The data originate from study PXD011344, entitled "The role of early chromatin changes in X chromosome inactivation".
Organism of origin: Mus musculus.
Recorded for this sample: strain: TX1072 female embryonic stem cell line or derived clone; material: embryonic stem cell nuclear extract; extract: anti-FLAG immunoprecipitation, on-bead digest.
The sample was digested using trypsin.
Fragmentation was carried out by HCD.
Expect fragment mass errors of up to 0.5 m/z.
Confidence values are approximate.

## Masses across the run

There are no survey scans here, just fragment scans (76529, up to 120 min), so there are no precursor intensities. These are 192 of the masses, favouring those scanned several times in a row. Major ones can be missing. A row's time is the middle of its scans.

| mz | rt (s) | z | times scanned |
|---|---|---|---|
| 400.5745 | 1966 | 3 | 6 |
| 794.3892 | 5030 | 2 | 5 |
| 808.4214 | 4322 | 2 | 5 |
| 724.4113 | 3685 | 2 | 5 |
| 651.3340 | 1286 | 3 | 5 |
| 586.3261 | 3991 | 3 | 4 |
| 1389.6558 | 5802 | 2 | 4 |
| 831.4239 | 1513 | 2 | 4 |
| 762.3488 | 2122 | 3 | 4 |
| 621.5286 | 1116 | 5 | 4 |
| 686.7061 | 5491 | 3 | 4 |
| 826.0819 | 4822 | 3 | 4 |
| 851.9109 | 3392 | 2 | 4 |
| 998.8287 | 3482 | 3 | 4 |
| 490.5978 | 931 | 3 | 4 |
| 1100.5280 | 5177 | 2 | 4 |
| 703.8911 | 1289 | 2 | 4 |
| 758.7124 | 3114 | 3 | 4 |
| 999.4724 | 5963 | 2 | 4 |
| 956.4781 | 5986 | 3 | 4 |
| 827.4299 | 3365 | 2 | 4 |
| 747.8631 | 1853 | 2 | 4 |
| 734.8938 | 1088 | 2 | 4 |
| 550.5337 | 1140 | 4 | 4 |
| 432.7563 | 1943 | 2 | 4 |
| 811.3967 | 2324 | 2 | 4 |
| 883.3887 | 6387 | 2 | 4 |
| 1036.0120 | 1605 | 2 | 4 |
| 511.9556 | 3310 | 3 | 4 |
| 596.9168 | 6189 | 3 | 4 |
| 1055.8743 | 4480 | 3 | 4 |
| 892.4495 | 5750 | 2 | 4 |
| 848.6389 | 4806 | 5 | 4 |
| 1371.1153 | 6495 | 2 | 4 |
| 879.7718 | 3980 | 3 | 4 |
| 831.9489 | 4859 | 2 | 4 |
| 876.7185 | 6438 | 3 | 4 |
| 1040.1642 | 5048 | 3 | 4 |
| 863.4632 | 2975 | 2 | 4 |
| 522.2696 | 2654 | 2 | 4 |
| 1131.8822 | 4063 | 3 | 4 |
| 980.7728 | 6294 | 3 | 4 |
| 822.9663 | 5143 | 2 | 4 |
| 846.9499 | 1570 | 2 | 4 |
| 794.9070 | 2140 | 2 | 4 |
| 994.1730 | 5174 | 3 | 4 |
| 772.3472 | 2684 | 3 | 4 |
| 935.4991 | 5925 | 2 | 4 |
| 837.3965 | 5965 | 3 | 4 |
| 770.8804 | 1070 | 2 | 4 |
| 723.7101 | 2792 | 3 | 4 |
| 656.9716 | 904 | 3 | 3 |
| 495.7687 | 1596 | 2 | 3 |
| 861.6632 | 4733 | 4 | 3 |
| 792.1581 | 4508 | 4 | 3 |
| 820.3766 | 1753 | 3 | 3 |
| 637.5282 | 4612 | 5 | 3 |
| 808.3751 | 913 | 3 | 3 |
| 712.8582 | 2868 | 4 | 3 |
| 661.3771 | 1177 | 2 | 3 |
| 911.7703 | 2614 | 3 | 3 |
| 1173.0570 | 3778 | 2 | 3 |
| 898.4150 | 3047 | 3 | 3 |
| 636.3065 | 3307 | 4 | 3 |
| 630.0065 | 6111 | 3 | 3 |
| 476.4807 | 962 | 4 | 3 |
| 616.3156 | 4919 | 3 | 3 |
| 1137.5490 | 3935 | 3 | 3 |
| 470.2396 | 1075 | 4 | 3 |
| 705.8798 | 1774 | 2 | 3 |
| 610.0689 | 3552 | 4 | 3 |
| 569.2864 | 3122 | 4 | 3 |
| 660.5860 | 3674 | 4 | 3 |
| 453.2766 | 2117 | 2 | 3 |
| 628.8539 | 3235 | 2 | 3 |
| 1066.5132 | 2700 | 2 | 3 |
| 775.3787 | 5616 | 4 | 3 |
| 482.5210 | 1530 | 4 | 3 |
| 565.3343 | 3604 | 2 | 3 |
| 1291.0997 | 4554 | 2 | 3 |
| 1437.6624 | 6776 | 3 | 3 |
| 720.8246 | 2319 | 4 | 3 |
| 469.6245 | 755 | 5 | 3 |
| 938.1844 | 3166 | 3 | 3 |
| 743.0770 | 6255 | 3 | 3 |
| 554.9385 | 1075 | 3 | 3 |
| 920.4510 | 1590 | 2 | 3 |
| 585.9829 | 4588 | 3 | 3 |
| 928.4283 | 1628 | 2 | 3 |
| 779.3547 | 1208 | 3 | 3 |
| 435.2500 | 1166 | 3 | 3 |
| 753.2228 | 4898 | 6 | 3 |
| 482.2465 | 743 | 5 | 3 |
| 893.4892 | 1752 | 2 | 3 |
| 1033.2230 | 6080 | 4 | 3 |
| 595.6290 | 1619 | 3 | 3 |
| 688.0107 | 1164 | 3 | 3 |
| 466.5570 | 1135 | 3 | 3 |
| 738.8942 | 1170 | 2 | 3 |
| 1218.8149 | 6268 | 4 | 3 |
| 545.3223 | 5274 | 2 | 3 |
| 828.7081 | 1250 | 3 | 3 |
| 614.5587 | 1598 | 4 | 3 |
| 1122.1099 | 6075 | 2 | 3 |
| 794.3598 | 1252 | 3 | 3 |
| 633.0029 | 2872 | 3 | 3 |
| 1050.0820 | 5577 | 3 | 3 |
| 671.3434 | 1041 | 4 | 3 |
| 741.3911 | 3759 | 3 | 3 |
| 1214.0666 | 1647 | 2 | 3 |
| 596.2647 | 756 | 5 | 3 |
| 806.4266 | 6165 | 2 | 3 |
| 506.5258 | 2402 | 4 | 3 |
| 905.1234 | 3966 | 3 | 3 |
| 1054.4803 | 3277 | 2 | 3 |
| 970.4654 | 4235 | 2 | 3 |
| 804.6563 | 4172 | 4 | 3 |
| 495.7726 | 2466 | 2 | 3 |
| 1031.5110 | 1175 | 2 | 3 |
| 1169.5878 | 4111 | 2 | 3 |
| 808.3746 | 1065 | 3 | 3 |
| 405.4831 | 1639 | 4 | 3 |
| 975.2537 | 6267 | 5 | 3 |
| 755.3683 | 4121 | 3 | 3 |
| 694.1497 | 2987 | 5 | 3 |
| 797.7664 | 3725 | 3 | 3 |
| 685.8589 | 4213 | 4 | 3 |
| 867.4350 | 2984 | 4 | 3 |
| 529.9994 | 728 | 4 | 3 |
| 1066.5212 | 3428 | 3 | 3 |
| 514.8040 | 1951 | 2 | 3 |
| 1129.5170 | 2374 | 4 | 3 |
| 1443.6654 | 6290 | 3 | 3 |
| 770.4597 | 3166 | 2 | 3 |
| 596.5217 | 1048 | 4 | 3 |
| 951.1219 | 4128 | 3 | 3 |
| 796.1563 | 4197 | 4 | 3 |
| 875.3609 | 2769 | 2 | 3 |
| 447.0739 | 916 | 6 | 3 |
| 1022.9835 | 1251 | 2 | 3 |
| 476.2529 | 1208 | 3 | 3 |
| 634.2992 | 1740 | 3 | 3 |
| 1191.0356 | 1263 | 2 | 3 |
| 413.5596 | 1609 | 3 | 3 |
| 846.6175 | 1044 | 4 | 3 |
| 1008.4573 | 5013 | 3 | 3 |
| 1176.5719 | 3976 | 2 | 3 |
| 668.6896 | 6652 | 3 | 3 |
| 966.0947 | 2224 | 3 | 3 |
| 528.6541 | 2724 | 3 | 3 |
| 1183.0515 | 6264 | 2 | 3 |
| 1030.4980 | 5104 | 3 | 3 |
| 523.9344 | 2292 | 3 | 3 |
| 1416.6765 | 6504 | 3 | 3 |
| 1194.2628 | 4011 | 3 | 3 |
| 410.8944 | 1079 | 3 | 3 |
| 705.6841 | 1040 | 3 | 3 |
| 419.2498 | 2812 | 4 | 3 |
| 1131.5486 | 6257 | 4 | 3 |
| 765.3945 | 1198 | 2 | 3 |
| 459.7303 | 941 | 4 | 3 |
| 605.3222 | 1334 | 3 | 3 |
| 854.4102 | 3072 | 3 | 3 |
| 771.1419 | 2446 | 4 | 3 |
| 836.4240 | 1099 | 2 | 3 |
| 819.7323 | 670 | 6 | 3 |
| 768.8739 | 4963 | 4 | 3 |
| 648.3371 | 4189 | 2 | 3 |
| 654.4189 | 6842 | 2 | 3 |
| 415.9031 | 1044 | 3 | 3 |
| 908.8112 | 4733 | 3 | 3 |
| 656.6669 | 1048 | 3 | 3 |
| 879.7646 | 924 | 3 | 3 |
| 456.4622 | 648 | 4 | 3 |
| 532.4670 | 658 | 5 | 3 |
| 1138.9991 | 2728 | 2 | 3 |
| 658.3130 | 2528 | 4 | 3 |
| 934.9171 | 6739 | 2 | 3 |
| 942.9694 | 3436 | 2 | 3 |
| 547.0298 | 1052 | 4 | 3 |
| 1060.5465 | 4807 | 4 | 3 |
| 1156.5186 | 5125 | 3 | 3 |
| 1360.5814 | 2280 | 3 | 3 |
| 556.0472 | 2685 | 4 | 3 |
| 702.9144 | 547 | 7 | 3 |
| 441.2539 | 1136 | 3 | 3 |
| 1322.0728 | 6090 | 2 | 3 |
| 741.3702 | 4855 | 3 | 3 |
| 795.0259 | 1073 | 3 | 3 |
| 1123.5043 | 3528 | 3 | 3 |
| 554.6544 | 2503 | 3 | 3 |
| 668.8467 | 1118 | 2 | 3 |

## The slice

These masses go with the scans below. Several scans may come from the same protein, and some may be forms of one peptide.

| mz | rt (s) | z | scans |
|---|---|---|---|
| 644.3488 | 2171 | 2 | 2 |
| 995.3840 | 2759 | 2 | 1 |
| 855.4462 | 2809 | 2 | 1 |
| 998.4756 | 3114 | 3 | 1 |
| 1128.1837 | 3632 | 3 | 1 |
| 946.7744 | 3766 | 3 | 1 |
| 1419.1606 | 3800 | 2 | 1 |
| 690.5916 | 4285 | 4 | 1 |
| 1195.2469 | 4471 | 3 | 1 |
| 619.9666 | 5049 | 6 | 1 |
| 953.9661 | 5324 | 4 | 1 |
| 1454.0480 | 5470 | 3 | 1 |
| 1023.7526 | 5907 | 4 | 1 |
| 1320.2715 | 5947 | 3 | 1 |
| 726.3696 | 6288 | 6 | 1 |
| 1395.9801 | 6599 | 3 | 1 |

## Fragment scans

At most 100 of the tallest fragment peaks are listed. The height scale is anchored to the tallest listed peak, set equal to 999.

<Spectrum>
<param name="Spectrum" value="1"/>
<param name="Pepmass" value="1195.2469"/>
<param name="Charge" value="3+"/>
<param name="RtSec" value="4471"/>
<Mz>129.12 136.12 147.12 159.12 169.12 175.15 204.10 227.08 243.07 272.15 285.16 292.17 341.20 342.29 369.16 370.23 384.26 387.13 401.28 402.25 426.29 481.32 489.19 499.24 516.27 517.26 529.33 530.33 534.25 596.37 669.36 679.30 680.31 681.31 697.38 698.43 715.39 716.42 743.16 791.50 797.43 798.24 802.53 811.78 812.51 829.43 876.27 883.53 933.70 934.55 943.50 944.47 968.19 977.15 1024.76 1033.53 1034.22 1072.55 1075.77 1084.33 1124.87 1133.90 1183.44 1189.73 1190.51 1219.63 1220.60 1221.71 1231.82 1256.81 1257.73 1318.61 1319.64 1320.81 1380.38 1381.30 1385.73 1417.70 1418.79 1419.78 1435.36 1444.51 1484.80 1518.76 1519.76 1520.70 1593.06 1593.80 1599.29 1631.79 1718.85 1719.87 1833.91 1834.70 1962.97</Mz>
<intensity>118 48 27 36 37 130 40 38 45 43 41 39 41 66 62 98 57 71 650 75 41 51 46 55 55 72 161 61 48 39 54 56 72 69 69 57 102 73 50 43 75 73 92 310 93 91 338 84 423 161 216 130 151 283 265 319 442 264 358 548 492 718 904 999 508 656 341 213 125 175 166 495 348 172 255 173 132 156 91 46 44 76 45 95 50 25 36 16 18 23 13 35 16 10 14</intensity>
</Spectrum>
Marked peaks: 175.15 = y1 +R; 401.28 = y3 +PE; 529.33 = y4 +Q; 715.39 = y5 +W; 829.43 = y6 +N; 943.50 = y7 +N; 1072.55 = y8 +E; 1219.63 = y9 +F; 1318.61 = y10 +V; 1417.70 = y11 +V; 1518.76 = y12 +T; 1718.85 = y14 +SL; 1833.91 = y15 +D; 1962.97 = y16 +E; 1380.38 = y23++; 1444.51 = y24++ +K; 387.13 = b5; 534.25 = b6 +F; 1385.73 = b13; 1484.80 = b14 +V; 743.16 = b14++; 811.78 = b15++ +H; 876.27 = b16++ +E; 933.70 = b17++ +D; 977.15 = b18++ +S; 1033.53 = b19++ +L; 1084.33 = b20++ +T; 1133.90 = b21++ +V; 1183.44 = b22++ +V; 1256.81 = b23++ +F; 384.26 = y3-NH3; 812.51 = y6-NH3; 369.16 = b5-H2O; 370.23 = b5-NH3; 516.27 = b6-H2O; 517.26 = b6-NH3; 679.30 = b7-H2O; 680.31 = b7-NH3; 802.53 = b15-H2O++; 968.19 = b18-H2O++; 1024.76 = b19-H2O++; 1124.87 = b21-H2O++; 669.36 = a7; 797.43 = a8; 136.12 = immonium Y; 159.12 = immonium W; 402.25 = y3 iso1; 530.33 = y4 iso1; 944.47 = y7 iso1; 1220.60 = y9 iso1; 1319.64 = y10 iso1; 1418.79 = y11 iso1; 1519.76 = y12 iso1
Matches:
* GSNGAFYKGFIKDVHEDSLTVVFENNWQPER (firm)
Protein: RNA-binding protein FXR1 (Fxr1, Q61584)

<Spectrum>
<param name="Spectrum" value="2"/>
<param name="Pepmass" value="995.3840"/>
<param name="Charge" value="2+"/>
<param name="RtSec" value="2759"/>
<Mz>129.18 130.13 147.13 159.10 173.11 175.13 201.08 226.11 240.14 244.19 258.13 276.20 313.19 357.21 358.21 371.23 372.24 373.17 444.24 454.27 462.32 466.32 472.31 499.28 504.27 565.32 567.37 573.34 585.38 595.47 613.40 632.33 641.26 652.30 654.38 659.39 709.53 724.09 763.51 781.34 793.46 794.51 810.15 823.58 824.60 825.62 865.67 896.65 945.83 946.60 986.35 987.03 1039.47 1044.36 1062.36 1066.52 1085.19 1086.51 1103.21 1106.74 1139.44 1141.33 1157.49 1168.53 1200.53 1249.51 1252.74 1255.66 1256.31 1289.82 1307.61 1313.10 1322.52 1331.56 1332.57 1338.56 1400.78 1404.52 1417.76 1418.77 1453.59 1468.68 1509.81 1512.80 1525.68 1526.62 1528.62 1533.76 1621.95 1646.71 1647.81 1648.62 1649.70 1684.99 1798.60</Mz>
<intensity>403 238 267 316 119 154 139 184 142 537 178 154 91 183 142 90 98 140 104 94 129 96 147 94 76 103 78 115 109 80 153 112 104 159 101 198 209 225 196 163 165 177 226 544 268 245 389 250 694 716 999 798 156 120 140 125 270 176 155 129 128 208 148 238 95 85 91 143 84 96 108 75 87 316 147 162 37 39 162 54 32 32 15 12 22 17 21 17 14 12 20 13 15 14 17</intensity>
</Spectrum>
Marked peaks: 147.13 = y1 +K; 276.20 = y2 +E; 462.32 = y3 +W; 565.32 = y4 +C; 652.30 = y5 +S; 781.34 = y6 +E; 1039.47 = y8 +EE; 1168.53 = y9 +E; 1331.56 = y10 +Y; 1468.68 = y11 +H; 1525.68 = y12 +G; 865.67 = y14++ +GF; 659.39 = b6; 1338.56 = b11; 1528.62 = b13 +SC; 129.18 = y1-H2O; 258.13 = y2-H2O; 444.24 = y3-H2O; 504.27 = b5-H2O; 641.26 = b6-H2O; 1062.36 = b9-H2O; 794.51 = a7; 986.35 = precursor-H2O++; 159.10 = immonium W; 1332.57 = y10 iso1; 1526.62 = y12 iso1
Matches:
* EMGFGHYEEEESCWEK (firm)
Protein: Peptidyl-prolyl cis-trans isomerase-like 4 (Ppil4, Q9CXG3)

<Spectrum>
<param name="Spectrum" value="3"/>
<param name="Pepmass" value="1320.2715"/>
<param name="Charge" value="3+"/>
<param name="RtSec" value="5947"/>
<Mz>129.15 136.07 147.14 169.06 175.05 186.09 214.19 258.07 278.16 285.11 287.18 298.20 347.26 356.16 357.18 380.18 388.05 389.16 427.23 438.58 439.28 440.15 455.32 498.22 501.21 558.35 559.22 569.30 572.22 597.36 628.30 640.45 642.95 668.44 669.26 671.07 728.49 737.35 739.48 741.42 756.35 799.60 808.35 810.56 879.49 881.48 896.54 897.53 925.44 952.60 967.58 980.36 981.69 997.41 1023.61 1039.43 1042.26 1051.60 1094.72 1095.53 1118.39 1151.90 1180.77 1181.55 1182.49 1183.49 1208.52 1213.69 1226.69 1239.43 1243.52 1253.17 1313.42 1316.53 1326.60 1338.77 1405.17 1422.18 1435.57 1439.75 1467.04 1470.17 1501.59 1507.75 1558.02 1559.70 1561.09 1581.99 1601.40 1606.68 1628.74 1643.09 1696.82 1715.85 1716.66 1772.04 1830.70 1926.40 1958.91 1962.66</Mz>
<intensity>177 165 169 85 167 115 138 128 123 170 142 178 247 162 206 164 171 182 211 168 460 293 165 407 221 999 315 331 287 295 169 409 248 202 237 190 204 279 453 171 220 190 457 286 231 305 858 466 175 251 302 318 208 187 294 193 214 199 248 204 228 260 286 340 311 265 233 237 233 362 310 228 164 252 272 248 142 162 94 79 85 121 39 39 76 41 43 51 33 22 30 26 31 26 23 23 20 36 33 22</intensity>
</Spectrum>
Marked peaks: nothing assigned
Matches: unknown

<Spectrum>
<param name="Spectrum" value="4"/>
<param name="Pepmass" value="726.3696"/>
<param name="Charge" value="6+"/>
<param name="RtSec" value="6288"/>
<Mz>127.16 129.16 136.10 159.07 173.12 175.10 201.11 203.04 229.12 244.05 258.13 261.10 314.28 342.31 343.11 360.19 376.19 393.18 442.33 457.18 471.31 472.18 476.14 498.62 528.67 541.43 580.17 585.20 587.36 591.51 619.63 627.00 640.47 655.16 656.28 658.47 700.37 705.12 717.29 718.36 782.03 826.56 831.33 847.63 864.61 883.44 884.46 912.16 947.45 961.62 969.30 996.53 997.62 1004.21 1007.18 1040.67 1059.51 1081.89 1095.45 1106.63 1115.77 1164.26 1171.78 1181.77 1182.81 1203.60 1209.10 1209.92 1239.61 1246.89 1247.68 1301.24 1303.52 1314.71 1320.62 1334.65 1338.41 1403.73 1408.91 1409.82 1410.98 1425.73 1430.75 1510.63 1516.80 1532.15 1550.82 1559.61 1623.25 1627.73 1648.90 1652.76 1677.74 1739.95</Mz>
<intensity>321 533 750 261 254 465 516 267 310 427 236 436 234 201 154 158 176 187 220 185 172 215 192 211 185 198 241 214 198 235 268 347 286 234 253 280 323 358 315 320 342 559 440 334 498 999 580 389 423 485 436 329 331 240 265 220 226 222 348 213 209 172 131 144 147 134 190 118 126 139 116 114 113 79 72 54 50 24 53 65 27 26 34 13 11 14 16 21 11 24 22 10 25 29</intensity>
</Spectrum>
Marked peaks: 541.43 = y4; 655.16 = y5 +N; 883.44 = y7 +PM; 442.33 = y7++; 996.53 = y8 +L; 1095.45 = y9 +V; 640.47 = y11++ +AI; 1408.91 = y12 +E; 705.12 = y12++; 1181.77 = y20++; 203.04 = b2 +AM; 831.33 = b7; 580.17 = b10++ +PTE; 826.56 = b14++; 129.16 = y1-H2O; 258.13 = y2-H2O; 175.10 = a2; 136.10 = immonium Y; 884.46 = y7 iso1
Matches:
* AMEVDERPTEQYSDIGGLDKQIQELVEAIVLPMNHKEK (good)
Protein: 26S proteasome regulatory subunit 6A (Psmc3, O88685)

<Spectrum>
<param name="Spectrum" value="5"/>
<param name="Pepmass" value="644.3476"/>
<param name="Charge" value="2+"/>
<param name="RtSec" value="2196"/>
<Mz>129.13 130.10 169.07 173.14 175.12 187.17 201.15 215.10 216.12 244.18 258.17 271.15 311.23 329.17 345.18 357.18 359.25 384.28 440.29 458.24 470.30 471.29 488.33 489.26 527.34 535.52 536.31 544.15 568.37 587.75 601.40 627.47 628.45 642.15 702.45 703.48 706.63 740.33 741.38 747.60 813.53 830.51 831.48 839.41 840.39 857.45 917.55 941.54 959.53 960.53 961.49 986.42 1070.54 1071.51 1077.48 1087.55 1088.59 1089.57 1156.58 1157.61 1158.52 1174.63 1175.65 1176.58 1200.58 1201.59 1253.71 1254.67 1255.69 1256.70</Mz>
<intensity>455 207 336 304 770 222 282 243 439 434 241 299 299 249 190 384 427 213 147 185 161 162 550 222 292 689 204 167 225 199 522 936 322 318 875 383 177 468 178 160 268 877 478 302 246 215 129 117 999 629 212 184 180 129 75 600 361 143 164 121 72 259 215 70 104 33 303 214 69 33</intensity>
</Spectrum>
Marked peaks: 175.12 = y1 +R; 359.25 = y3 +AL; 488.33 = y4 +E; 601.40 = y5 +L; 702.45 = y6 +T; 830.51 = y7 +Q; 959.53 = y8 +E; 1087.55 = y9 +Q; 1174.63 = y10 +S; 587.75 = y10++; 201.15 = b2 +LS; 329.17 = b3 +Q; 458.24 = b4 +E; 271.15 = y2-NH3; 470.30 = y4-H2O; 813.53 = y7-NH3; 941.54 = y8-H2O; 1070.54 = y9-NH3; 1156.58 = y10-H2O; 311.23 = b3-H2O; 440.29 = b4-H2O; 568.37 = b5-H2O; 173.14 = a2; 471.29 = y4-NH3 or y8-H2O++; 489.26 = y4 iso1; 703.48 = y6 iso1; 831.48 = y7 iso1; 960.53 = y8 iso1; 1071.51 = y9-NH3 iso1; 1088.59 = y9 iso1; 1175.65 = y10 iso1
Matches:
* LSQEQTLEALR (firm)
Protein: PDZ domain-containing protein 4 (Pdzd4, Q9QY39)

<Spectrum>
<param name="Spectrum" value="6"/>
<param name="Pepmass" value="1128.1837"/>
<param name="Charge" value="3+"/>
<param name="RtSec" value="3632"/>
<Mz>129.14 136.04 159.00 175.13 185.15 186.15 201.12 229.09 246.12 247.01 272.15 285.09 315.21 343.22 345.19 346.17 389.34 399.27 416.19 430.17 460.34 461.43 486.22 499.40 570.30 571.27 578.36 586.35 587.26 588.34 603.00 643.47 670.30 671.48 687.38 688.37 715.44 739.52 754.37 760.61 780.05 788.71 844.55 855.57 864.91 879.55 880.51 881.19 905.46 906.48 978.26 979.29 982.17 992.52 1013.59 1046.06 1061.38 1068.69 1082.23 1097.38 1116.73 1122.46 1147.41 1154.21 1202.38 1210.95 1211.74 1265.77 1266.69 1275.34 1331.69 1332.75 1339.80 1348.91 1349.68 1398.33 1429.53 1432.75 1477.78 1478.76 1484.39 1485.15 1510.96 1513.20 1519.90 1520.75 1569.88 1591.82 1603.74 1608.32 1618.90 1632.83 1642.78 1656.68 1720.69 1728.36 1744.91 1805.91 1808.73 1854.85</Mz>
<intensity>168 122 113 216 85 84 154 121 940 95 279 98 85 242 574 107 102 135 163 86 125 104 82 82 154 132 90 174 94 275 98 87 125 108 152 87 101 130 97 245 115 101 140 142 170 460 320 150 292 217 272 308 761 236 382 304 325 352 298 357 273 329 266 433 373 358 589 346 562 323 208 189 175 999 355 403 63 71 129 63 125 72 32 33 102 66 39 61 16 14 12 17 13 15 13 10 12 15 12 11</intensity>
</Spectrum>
Marked peaks: 175.13 = y1 +R; 272.15 = y2 +P; 879.55 = y8; 992.52 = y9 +I; 1265.77 = y11 +SW; 1477.78 = y13 +PD; 739.52 = y13++; 1591.82 = y14 +N; 864.91 = y15++ +H; 982.17 = y17++ +PH; 1061.38 = y19++ +SA; 1154.21 = y21++ +GE; 1210.95 = y22++ +N; 1275.34 = y23++ +Q; 1348.91 = y24++ +F; 1398.33 = y25++ +V; 1484.39 = y27++ +GD; 1519.90 = y28++ +A; 1013.59 = y28+++; 246.12 = b2 +MN; 345.19 = b3 +V; 416.19 = b4 +A; 588.34 = b6 +GD; 687.38 = b7 +V; 1339.80 = y24-H2O++; 1510.96 = y28-H2O++; 229.09 = b2-NH3; 399.27 = b4-NH3; 570.30 = b6-H2O; 670.30 = b7-NH3; 1331.69 = b13-H2O; 1116.73 = y20-H2O++ or b11-NH3; 1122.46 = precursor-H2O+++; 159.00 = immonium W; 688.37 = b7 iso1; 880.51 = y8 iso1; 1332.75 = b13-H2O iso1; 1478.76 = y13 iso1
Matches:
* MNVAGDVFQNGESAPHHNPDSWISQSASFPR (firm)
Protein: Zinc finger MYM-type protein 2 (Zmym2, Q9CU65)

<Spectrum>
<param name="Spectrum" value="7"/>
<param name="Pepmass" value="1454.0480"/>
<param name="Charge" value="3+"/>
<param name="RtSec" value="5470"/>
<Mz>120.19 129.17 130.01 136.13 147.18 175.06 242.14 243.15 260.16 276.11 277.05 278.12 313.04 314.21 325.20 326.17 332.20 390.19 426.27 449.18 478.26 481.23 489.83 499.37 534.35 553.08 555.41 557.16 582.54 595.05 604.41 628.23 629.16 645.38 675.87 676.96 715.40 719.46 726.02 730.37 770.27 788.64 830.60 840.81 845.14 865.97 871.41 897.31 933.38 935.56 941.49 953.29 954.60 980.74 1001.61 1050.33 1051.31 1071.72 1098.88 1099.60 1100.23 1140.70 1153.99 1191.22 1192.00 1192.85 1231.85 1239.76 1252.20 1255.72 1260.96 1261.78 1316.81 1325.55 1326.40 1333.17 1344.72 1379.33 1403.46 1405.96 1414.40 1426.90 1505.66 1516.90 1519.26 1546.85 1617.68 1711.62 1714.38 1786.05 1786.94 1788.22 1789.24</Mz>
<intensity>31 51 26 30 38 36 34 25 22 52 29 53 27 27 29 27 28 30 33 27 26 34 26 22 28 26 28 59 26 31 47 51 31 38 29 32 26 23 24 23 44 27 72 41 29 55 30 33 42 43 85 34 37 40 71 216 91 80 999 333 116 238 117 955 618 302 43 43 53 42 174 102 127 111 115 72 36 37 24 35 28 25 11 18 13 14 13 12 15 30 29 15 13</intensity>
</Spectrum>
Marked peaks: 147.18 = y1 +K; 675.87 = y12++; 830.60 = y15++ +PLV; 865.97 = y16++ +A; 1001.61 = y19++ +PSS; 1050.33 = y20++ +P; 1098.88 = y21++ +P; 1260.96 = y24++ +PVQ; 1325.55 = y25++ +E; 276.11 = b2 +FQ; 390.19 = b3 +N; 129.17 = y1-H2O; 645.38 = b6-H2O; 1153.99 = y22-H2O++ or y22-NH3++
Matches:
* FQNSSVEDDDDVVFIEPVQPPPSSAPLVADQRPITFTSSK with an M+1 precursor (fair)
* FQNSSVEDDDDVVFIEPVQ[Deamidated]PPPSSAPLVADQRPITFTSSK (speculative)
The extra dalton could be deamidation or an isotope peak.
Protein: Zinc finger MYM-type protein 2 (Zmym2, Q9CU65)

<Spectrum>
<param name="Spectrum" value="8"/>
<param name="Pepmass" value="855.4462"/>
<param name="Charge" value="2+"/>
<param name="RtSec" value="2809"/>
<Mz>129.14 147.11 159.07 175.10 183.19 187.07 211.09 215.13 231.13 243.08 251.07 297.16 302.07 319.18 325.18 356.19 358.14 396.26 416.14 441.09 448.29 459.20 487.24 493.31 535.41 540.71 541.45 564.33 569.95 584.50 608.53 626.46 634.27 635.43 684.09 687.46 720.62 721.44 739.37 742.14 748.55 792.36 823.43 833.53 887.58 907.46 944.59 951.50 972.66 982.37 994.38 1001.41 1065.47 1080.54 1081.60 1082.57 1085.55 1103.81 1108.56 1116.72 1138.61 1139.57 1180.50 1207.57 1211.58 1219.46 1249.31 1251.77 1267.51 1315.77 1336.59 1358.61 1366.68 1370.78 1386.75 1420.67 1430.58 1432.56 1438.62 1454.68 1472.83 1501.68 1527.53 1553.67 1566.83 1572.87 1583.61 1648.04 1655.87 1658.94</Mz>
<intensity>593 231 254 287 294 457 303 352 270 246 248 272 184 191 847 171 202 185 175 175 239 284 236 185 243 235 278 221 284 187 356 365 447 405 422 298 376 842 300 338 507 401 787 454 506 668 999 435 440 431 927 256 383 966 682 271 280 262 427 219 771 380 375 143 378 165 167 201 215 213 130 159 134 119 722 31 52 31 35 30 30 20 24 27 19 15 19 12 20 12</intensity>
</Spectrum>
Marked peaks: 175.10 = y1 +R; 416.14 = y4 +SGP; 487.24 = y5 +A; 687.46 = y7 +SL; 887.58 = y9 +SL; 944.59 = y10 +G; 1081.60 = y11 +H; 541.45 = y11++; 1138.61 = y12 +G; 569.95 = y12++; 1251.77 = y13 +L; 626.46 = y13++; 1366.68 = y14 +D; 684.09 = y14++; 748.55 = y15++ +E; 215.13 = b2 +TL; 459.20 = b4 +ED; 823.43 = b8; 1438.62 = b15; 441.09 = b4-H2O; 1420.67 = b15-H2O; 187.07 = a2; 1082.57 = y11 iso1; 1139.57 = y12 iso1
Matches:
* TLEDLGHGSLSLASGPR (firm)
Protein: PDZ domain-containing protein 4 (Pdzd4, Q9QY39)

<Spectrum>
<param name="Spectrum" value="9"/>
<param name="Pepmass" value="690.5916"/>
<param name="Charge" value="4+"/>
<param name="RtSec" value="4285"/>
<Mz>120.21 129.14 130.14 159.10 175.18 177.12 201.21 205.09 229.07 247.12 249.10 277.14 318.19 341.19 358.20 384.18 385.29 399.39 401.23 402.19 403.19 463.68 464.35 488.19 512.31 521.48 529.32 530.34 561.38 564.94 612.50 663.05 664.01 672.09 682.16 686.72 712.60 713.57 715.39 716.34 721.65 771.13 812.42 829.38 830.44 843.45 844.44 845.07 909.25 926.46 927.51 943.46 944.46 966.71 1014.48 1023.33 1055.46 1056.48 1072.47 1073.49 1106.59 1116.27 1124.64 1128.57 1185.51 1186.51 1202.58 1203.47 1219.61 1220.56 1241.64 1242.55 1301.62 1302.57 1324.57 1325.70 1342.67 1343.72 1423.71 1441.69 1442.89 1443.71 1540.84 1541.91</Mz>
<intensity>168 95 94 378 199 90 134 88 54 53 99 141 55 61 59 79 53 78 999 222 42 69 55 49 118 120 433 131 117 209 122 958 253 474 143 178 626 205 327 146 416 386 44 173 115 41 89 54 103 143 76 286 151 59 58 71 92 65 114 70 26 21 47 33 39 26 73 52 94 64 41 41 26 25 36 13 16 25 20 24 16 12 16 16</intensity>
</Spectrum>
Against scan 1, this peptide measures about 824.38 Da lighter. Shared peaks include scan 1's y1, y3, y4, y5, y6, y7, y8 and y9. Moved by the same mass, divided by the ion's charge: that scan's b13 to 561.38 (b5 here), b15++ to 399.39 (b7++ here), b17++ to 521.48 (b9++ here), b18++ to 564.94 (b10++ here), b20++ to 672.09 (b12++ here).
Marked peaks: 175.18 = y1 +R; 401.23 = y3 +PE; 201.21 = y3++; 529.32 = y4 +Q; 715.39 = y5 +W; 358.20 = y5++; 829.38 = y6 +N; 943.46 = y7 +N; 1072.47 = y8 +E; 1219.61 = y9 +F; 205.09 = b2 +GF; 318.19 = b3 +I; 561.38 = b5 +KD; 399.39 = b7++ +VH; 926.46 = b8 +E; 521.48 = b9++ +D; 1128.57 = b10 +S; 564.94 = b10++; 1241.64 = b11 +L; 1342.67 = b12 +T; 672.09 = b12++; 1441.69 = b13 +V; 721.65 = b13++; 1540.84 = b14 +V; 771.13 = b14++; 844.44 = b15++ +F; 909.25 = b16++ +E; 1116.27 = b19++ +NNW; 384.18 = y3-NH3; 512.31 = y4-NH3; 812.42 = y6-NH3; 1055.46 = y8-NH3; 1202.58 = y9-NH3; 1301.62 = y10-NH3; 612.50 = b11-H2O++; 1324.57 = b12-H2O; 663.05 = b12-H2O++; 1423.71 = b13-H2O; 712.60 = b13-H2O++; 177.12 = a2; 120.21 = immonium F; 159.10 = immonium W; 402.19 = y3 iso1; 530.34 = y4 iso1; 716.34 = y5 iso1; 830.44 = y6 iso1; 927.51 = b8 iso1; 944.46 = y7 iso1; 1056.48 = y8-NH3 iso1; 1073.49 = y8 iso1; 1203.47 = y9-NH3 iso1; 1220.56 = y9 iso1; 1302.57 = y10-NH3 iso1; 1541.91 = b14 iso1
Matches:
* GFIKDVHEDSLTVVFENNWQPER (firm)
Protein: RNA-binding protein FXR1 (Fxr1, Q61584)

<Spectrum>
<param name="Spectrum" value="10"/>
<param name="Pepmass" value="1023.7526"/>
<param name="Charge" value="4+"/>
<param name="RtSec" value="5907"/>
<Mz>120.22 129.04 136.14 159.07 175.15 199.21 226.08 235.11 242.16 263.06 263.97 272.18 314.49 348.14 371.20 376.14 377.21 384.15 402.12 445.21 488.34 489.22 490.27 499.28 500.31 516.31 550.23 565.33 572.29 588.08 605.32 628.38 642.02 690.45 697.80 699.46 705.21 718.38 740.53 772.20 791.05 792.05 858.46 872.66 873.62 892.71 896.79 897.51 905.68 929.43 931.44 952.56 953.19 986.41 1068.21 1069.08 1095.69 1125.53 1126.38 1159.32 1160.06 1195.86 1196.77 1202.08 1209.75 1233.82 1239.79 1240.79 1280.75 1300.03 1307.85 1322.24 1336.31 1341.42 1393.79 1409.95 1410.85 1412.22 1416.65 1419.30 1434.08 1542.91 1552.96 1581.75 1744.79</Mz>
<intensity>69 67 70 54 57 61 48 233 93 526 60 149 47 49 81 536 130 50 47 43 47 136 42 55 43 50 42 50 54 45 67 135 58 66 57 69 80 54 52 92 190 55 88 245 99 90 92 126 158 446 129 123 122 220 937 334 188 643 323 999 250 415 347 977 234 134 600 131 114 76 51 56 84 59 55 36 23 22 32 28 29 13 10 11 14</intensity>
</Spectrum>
Marked peaks: 175.15 = y1 +R; 272.18 = y2 +P; 371.20 = y3 +V; 499.28 = y4 +K; 628.38 = y5 +E; 699.46 = y6 +A; 488.34 = y8++ +FE; 1209.75 = y10 +SF; 605.32 = y10++; 1280.75 = y11 +A; 705.21 = y12++ +Q[Deamidated]; 1581.75 = y14 +GD; 1744.79 = y15 +Y; 929.43 = y16++ +L; 1095.69 = y19++ +FGQ; 1195.86 = y21++ +SI; 1068.21 = y30+++; 1125.53 = y32+++ +GD; 1159.32 = y33+++ +T; 1202.08 = y34+++ +Q; 1239.79 = y35+++ +I; 263.06 = b2 +DF; 376.14 = b3 +I; 489.22 = b4 +I; 718.38 = b6 +QT; 235.11 = a2; 348.14 = a3; 690.45 = a6; 136.14 = immonium Y; 377.21 = b3 iso1; 490.27 = b4 iso1
Matches:
* DFIIQTGDPTGTGRGGESIFGQLYGDQ[Deamidated]ASFFEAEKVPR (tentative)
* DFIIQTGDPTGTGRGGESIFGQLYGDQASFFEAEKVPR with an M+1 precursor (speculative)
The extra dalton could be deamidation or an isotope peak.
Protein: Peptidyl-prolyl cis-trans isomerase-like 4 (Ppil4, Q9CXG3)

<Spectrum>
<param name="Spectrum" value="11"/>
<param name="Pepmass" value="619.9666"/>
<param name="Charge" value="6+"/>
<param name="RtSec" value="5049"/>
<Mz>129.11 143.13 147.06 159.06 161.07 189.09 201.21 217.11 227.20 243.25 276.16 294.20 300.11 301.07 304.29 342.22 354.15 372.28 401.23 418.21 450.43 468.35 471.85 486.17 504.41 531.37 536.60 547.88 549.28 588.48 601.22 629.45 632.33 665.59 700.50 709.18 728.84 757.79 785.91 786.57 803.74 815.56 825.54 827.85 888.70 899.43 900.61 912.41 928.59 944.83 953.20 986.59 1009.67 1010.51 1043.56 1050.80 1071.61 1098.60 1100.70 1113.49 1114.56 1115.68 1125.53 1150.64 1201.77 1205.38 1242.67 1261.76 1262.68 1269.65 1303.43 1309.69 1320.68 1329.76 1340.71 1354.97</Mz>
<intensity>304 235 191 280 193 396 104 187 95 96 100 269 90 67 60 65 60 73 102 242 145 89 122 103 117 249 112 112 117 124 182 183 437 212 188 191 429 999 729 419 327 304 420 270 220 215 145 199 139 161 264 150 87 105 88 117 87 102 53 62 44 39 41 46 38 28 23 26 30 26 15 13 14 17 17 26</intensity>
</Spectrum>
Marked peaks: 147.06 = y1 +K; 294.20 = y2 +F; 471.85 = y7++; 1071.61 = y8 +E; 1329.76 = y10 +EE; 665.59 = y10++; 888.70 = y14++; 953.20 = y15++ +E; 700.50 = y17+++ +GH; 1009.67 = y25+++; 159.06 = b2 +AS; 129.11 = y1-H2O; 276.16 = y2-H2O; 1262.68 = y21-H2O++; 486.17 = b6-H2O; 1269.65 = b13-NH3; 827.85 = b17-H2O++; 536.60 = y8++ or y4
Matches:
* ASSGNSALDVNRNESLGHEMAMLEEELRHLEFK with an M+1 precursor (fair)
* ASSGNSALDVNRN[Deamidated]ESLGHEMAMLEEELRHLEFK (speculative)
* ASSGNSALDVN[Deamidated]RNESLGHEMAMLEEELRHLEFK (speculative)
The extra dalton could be deamidation or an isotope peak.
Protein: PDZ domain-containing protein 4 (Pdzd4, Q9QY39)

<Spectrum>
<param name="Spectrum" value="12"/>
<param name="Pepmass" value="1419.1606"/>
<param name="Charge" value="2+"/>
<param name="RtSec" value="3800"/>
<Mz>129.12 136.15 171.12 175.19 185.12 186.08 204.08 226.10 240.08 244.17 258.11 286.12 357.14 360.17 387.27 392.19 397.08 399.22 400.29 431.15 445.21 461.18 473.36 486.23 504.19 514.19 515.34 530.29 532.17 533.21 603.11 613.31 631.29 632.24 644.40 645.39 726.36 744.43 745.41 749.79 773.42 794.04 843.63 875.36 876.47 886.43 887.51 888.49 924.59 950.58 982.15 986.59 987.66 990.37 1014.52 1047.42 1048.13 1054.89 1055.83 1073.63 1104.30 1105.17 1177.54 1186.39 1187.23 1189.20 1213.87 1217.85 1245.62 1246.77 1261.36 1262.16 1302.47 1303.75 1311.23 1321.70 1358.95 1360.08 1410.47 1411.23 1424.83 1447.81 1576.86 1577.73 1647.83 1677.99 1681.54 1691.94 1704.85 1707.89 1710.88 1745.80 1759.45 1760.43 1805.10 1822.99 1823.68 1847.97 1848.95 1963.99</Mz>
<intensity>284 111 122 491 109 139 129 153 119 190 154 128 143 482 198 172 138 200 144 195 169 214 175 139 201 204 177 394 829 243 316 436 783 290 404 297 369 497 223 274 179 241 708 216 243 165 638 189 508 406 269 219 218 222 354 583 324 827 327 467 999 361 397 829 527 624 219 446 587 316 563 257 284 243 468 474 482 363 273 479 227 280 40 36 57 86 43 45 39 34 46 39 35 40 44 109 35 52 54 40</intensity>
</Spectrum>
Marked peaks: 175.19 = y1 +R; 360.17 = y3 +GK; 473.36 = y4 +L; 530.29 = y5 +G; 644.40 = y6 +N; 773.42 = y7 +E; 887.51 = y8 +N; 986.59 = y9 +V; 1073.63 = y10 +S; 1245.62 = y12 +TA; 1447.81 = y14 +SD; 1576.86 = y15 +E; 1677.99 = y16 +T; 1847.97 = y18 +GL; 924.59 = y18++; 982.15 = y19++ +D; 1104.30 = y21++ +LM; 1189.20 = y23++ +AV; 1311.23 = y25++ +ED; 461.18 = b4; 532.17 = b5 +A; 631.29 = b6 +V; 744.43 = b7 +L; 875.36 = b8 +M; 990.37 = b9 +D; 1047.42 = b10 +G; 286.12 = y2-NH3; 514.19 = b5-H2O; 613.31 = b6-H2O; 726.36 = b7-H2O; 504.19 = a5; 1823.68 = a18; 1410.47 = precursor-H2O++; 533.21 = b5 iso1; 632.24 = b6 iso1; 745.41 = b7 iso1; 888.49 = y8 iso1; 1246.77 = y12 iso1; 1577.73 = y15 iso1; 1848.95 = y18 iso1
Matches:
* TDEDAVLMDGLTESDTASVNENGLGKR (firm)
Protein: a variant or close relative of RNA-binding protein FXR1 (Fxr1, Q61584)

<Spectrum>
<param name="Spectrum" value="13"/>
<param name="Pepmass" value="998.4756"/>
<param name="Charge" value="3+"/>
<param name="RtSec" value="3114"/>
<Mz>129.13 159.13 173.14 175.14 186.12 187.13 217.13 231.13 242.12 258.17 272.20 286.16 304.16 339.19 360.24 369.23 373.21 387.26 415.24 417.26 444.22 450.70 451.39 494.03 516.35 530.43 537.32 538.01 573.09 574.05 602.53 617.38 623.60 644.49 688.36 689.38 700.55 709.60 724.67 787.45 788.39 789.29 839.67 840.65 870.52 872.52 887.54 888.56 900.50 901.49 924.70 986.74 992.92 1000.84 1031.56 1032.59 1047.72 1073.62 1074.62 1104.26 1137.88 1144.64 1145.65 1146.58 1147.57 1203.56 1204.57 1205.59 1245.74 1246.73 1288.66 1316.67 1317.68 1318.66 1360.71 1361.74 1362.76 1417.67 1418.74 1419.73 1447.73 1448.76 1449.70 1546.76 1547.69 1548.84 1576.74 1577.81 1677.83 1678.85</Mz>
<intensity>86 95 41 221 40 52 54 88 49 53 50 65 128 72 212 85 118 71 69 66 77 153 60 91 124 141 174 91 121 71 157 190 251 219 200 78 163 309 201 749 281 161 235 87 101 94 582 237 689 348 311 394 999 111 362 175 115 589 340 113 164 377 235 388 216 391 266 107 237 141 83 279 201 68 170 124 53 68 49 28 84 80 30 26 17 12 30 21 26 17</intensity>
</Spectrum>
Compared with scan 12, the neutral mass is about 156.10 Da heavier. Shared peaks include that scan's y9, y10, y12, y14, y15, y16, y18++ and y21++. Moved by the same mass: scan 12's b4 to 617.38 (b5 here), b5 to 688.36 (b6 here), b6 to 787.45 (b7 here), b7 to 900.50 (b8 here), b8 to 1031.56 (b9 here).
Marked peaks: 175.14 = y1 +R; 360.24 = y3 +GK; 530.43 = y5 +GL; 644.49 = y6 +N; 387.26 = y7++ +E; 887.54 = y8 +N; 444.22 = y8++; 986.74 = y9 +V; 494.03 = y9++; 1073.62 = y10 +S; 537.32 = y10++; 1144.64 = y11 +A; 573.09 = y11++; 1245.74 = y12 +T; 623.60 = y12++; 1360.71 = y13 +D; 1447.73 = y14 +S; 724.67 = y14++; 1576.74 = y15 +E; 1677.83 = y16 +T; 839.67 = y16++; 924.70 = y18++ +GL; 1047.72 = y20++ +MD; 1104.26 = y21++ +L; 258.17 = b2 +RT; 373.21 = b3 +D; 187.13 = b3++; 617.38 = b5 +ED; 688.36 = b6 +A; 787.45 = b7 +V; 900.50 = b8 +L; 450.70 = b8++; 1031.56 = b9 +M; 516.35 = b9++; 1146.58 = b10 +D; 1203.56 = b11 +G; 602.53 = b11++; 1316.67 = b12 +L; 1417.67 = b13 +T; 709.60 = b13++; 1546.76 = b14 +E; 286.16 = y2-NH3; 870.52 = y8-NH3; 129.13 = a1; 872.52 = a8; 1288.66 = a12; 992.92 = precursor-H2O+++; 689.38 = b6 iso1; 788.39 = b7 iso1; 888.56 = y8 iso1; 901.49 = b8 iso1; 1032.59 = b9 iso1; 1074.62 = y10 iso1; 1145.65 = y11 iso1; 1147.57 = b10 iso1; 1204.57 = b11 iso1; 1361.74 = y13 iso1; 1418.74 = b13 iso1; 1448.76 = y14 iso1; 1547.69 = b14 iso1; 1577.81 = y15 iso1; 1678.85 = y16 iso1
Matches:
* RTDEDAVLMDGLTESDTASVNENGLGKR (firm)
Protein: a variant or close relative of RNA-binding protein FXR1 (Fxr1, Q61584)

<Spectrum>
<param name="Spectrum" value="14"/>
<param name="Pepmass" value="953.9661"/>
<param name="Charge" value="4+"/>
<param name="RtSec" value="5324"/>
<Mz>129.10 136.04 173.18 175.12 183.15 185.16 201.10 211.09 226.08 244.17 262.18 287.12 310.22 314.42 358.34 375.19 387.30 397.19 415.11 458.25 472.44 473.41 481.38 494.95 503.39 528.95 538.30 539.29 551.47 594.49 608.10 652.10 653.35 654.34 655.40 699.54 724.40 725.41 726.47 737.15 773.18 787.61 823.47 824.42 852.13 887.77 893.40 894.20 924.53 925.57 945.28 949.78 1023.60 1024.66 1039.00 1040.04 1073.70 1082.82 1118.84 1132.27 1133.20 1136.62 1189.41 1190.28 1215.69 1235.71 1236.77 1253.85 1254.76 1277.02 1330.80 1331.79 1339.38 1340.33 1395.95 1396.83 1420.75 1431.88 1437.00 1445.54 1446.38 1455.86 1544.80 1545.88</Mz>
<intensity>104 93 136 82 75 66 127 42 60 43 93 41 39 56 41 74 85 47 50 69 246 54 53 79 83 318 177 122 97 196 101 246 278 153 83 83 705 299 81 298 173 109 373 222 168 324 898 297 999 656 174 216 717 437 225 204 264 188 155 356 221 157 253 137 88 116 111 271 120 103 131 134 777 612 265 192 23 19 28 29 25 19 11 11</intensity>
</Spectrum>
Marked peaks: 175.12 = y1 +R; 262.18 = y2 +S; 375.19 = y3 +I; 538.30 = y4 +Y; 653.35 = y5 +D; 724.40 = y6 +A; 823.47 = y7 +V; 924.53 = y8 +T; 1023.60 = y9 +V; 1136.62 = y10 +L; 387.30 = b6++; 472.44 = b8++ +AV; 528.95 = b9++ +L; 594.49 = b10++ +M; 652.10 = b11++ +D; 737.15 = b13++ +GL; 787.61 = b14++ +T; 852.13 = b15++ +E; 1039.00 = b19++; 1082.82 = b20++ +S; 1132.27 = b21++ +V; 1189.41 = b22++ +N; 1253.85 = b23++ +E; 1339.38 = b25++ +NG; 893.40 = b25+++; 1395.95 = b26++ +L; 1445.54 = b27++ +V; 244.17 = y2-H2O; 358.34 = y3-NH3; 397.19 = b3-NH3; 1073.70 = b20-H2O++; 129.10 = a1; 949.78 = precursor-H2O++++; 136.04 = immonium Y; 654.34 = y5 iso1; 725.41 = y6 iso1; 824.42 = y7 iso1; 925.57 = y8 iso1; 1024.66 = y9 iso1
Matches:
* RRTDEDAVLMDGLTESDTASVNENGLVTVADYISR (firm)
Protein: a variant or close relative of RNA-binding protein FXR1 (Fxr1, Q61584)

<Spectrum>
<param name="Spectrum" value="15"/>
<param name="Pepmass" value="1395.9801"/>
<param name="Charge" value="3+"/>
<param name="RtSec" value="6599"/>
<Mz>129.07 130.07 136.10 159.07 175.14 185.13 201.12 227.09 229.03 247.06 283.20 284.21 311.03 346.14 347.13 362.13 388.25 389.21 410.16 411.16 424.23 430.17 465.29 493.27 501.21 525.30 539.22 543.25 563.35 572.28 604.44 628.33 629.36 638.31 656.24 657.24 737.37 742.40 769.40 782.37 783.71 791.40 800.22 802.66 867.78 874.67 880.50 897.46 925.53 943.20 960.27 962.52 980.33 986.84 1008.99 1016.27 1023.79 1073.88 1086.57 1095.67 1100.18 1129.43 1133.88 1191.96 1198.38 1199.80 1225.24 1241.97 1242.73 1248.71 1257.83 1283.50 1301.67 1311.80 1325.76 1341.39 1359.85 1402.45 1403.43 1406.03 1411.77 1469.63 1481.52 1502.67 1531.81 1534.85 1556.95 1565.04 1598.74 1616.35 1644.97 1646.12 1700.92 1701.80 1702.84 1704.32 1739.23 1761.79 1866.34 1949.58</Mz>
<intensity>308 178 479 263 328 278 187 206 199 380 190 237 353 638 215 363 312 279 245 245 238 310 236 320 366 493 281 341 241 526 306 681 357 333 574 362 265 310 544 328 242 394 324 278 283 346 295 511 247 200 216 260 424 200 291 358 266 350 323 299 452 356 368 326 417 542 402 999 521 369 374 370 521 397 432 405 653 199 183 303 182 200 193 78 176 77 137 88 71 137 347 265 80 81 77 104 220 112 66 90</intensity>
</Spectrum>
Marked peaks: 175.14 = y1 +R; 737.37 = y12++; 925.53 = y16++; 1100.18 = y18++ +WY; 1198.38 = y20++ +PV; 1241.97 = y21++ +S; 1531.81 = y27++; 1644.97 = y29++ +PE; 247.06 = b2 +MD; 346.14 = b3 +V; 493.27 = b4 +F; 656.24 = b5 +Y; 769.40 = b6 +L; 897.46 = b7 +Q; 229.03 = b2-H2O; 1469.63 = b13-H2O; 465.29 = a4; 136.10 = immonium Y; 159.07 = immonium W
Matches:
* MDVFYLQPECSSSTDSPVWYTSTSLDRNTLENMLVR with an M+1 precursor (good)
Protein: Zinc finger MYM-type protein 2 (Zmym2, Q9CU65)

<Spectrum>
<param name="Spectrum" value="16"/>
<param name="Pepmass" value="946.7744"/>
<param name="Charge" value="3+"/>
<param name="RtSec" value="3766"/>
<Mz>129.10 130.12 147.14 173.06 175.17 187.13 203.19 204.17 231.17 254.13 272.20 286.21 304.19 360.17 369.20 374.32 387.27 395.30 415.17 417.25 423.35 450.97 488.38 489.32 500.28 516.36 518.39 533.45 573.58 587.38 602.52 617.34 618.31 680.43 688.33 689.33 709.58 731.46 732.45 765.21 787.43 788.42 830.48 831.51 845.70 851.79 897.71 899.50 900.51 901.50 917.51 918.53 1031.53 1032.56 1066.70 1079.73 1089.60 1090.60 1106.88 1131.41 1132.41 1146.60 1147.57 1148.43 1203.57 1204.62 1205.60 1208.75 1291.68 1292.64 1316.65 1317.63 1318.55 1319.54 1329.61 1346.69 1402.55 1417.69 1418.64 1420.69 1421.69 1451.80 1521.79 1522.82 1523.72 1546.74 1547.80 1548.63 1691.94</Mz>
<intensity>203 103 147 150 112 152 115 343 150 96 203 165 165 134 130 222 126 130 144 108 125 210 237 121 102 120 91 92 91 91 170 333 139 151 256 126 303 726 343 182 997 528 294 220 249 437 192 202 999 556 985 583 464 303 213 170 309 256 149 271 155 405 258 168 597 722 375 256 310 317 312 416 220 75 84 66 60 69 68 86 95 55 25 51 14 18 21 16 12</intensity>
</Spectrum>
Marked peaks: 147.14 = y1 +K; 204.17 = y2 +G; 374.32 = y4 +GL; 488.38 = y5 +N; 731.46 = y7 +NE; 830.48 = y8 +V; 917.51 = y9 +S; 1089.60 = y11 +TA; 1204.62 = y12 +D; 1291.68 = y13 +S; 1420.69 = y14 +E; 1521.79 = y15 +T; 1691.94 = y17 +GL; 688.33 = b6; 787.43 = b7 +V; 900.51 = b8 +L; 450.97 = b8++; 1031.53 = b9 +M; 516.36 = b9++; 1146.60 = b10 +D; 1203.57 = b11 +G; 602.52 = b11++; 1316.65 = b12 +L; 1417.69 = b13 +T; 709.58 = b13++; 1546.74 = b14 +E; 1317.63 = b25++; 899.50 = y9-H2O; 1402.55 = y14-H2O; 1066.70 = y21-H2O++; 129.10 = y1-H2O or a1; 187.13 = y2-NH3 or b3++; 617.34 = y6 or b5; 689.33 = b6 iso1; 732.45 = y7 iso1; 788.42 = b7 iso1; 901.50 = b8 iso1; 918.53 = y9 iso1; 1032.56 = b9 iso1; 1090.60 = y11 iso1; 1147.57 = b10 iso1; 1205.60 = y12 iso1; 1418.64 = b13 iso1; 1421.69 = y14 iso1; 1547.80 = b14 iso1
Matches:
* RTDEDAVLMDGLTESDTASVNENGLGK with an M+1 precursor (fair)
* RTDEDAVLMDGLTESDTASVNEN[Deamidated]GLGK (speculative)
Protein: a variant or close relative of RNA-binding protein FXR1 (Fxr1, Q61584)

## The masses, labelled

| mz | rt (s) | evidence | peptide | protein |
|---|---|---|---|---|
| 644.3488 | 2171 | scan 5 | LSQEQTLEALR | Pdzd4 |
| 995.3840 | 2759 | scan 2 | EMGFGHYEEEESCWEK | Ppil4 |
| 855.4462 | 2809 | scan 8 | TLEDLGHGSLSLASGPR | Pdzd4 |
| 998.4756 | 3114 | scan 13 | RTDEDAVLMDGLTESDTASVNENGLGKR | a variant or close relative of Fxr1 |
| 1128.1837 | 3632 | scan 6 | MNVAGDVFQNGESAPHHNPDSWISQSASFPR | Zmym2 |
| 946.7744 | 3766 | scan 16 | RTDEDAVLMDGLTESDTASVNENGLGK with an M+1 precursor (modification uncertain) | a variant or close relative of Fxr1 |
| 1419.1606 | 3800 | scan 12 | TDEDAVLMDGLTESDTASVNENGLGKR | a variant or close relative of Fxr1 |
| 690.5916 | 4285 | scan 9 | GFIKDVHEDSLTVVFENNWQPER | Fxr1 |
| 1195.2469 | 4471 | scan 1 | GSNGAFYKGFIKDVHEDSLTVVFENNWQPER | Fxr1 |
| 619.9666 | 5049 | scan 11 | ASSGNSALDVNRNESLGHEMAMLEEELRHLEFK with an M+1 precursor (uncertain) | Pdzd4 |
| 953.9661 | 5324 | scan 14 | RRTDEDAVLMDGLTESDTASVNENGLVTVADYISR | a variant or close relative of Fxr1 |
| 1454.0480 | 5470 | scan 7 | FQNSSVEDDDDVVFIEPVQPPPSSAPLVADQRPITFTSSK with an M+1 precursor (uncertain) | Zmym2 |
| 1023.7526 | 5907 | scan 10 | DFIIQTGDPTGTGRGGESIFGQLYGDQ[Deamidated]ASFFEAEKVPR (uncertain) | Ppil4 |
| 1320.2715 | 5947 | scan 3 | unlabelled | - |
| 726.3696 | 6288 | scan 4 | AMEVDERPTEQYSDIGGLDKQIQELVEAIVLPMNHKEK | Psmc3 |
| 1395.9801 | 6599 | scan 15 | MDVFYLQPECSSSTDSPVWYTSTSLDRNTLENMLVR with an M+1 precursor | Zmym2 |

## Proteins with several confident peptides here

- Scans 1, 9, 12, 13, 14 and 16: 6 peptides of RNA-binding protein FXR1 (Fxr1, Q61584) or of its close relatives.
- Scans 2 and 10: 2 peptides of Peptidyl-prolyl cis-trans isomerase-like 4 (Ppil4, Q9CXG3). These scans cover residues 48-85 and 414-429 of its 492 residues.
- Scans 5, 8 and 11: 3 peptides of PDZ domain-containing protein 4 (Pdzd4, Q9QY39). These scans cover residues 29-39, 385-417 and 595-611 of its 772 residues.
- Scans 6, 7 and 15: 3 peptides of Zinc finger MYM-type protein 2 (Zmym2, Q9CU65). These scans cover residues 49-88, 264-294 and 1321-1356 of its 1376 residues.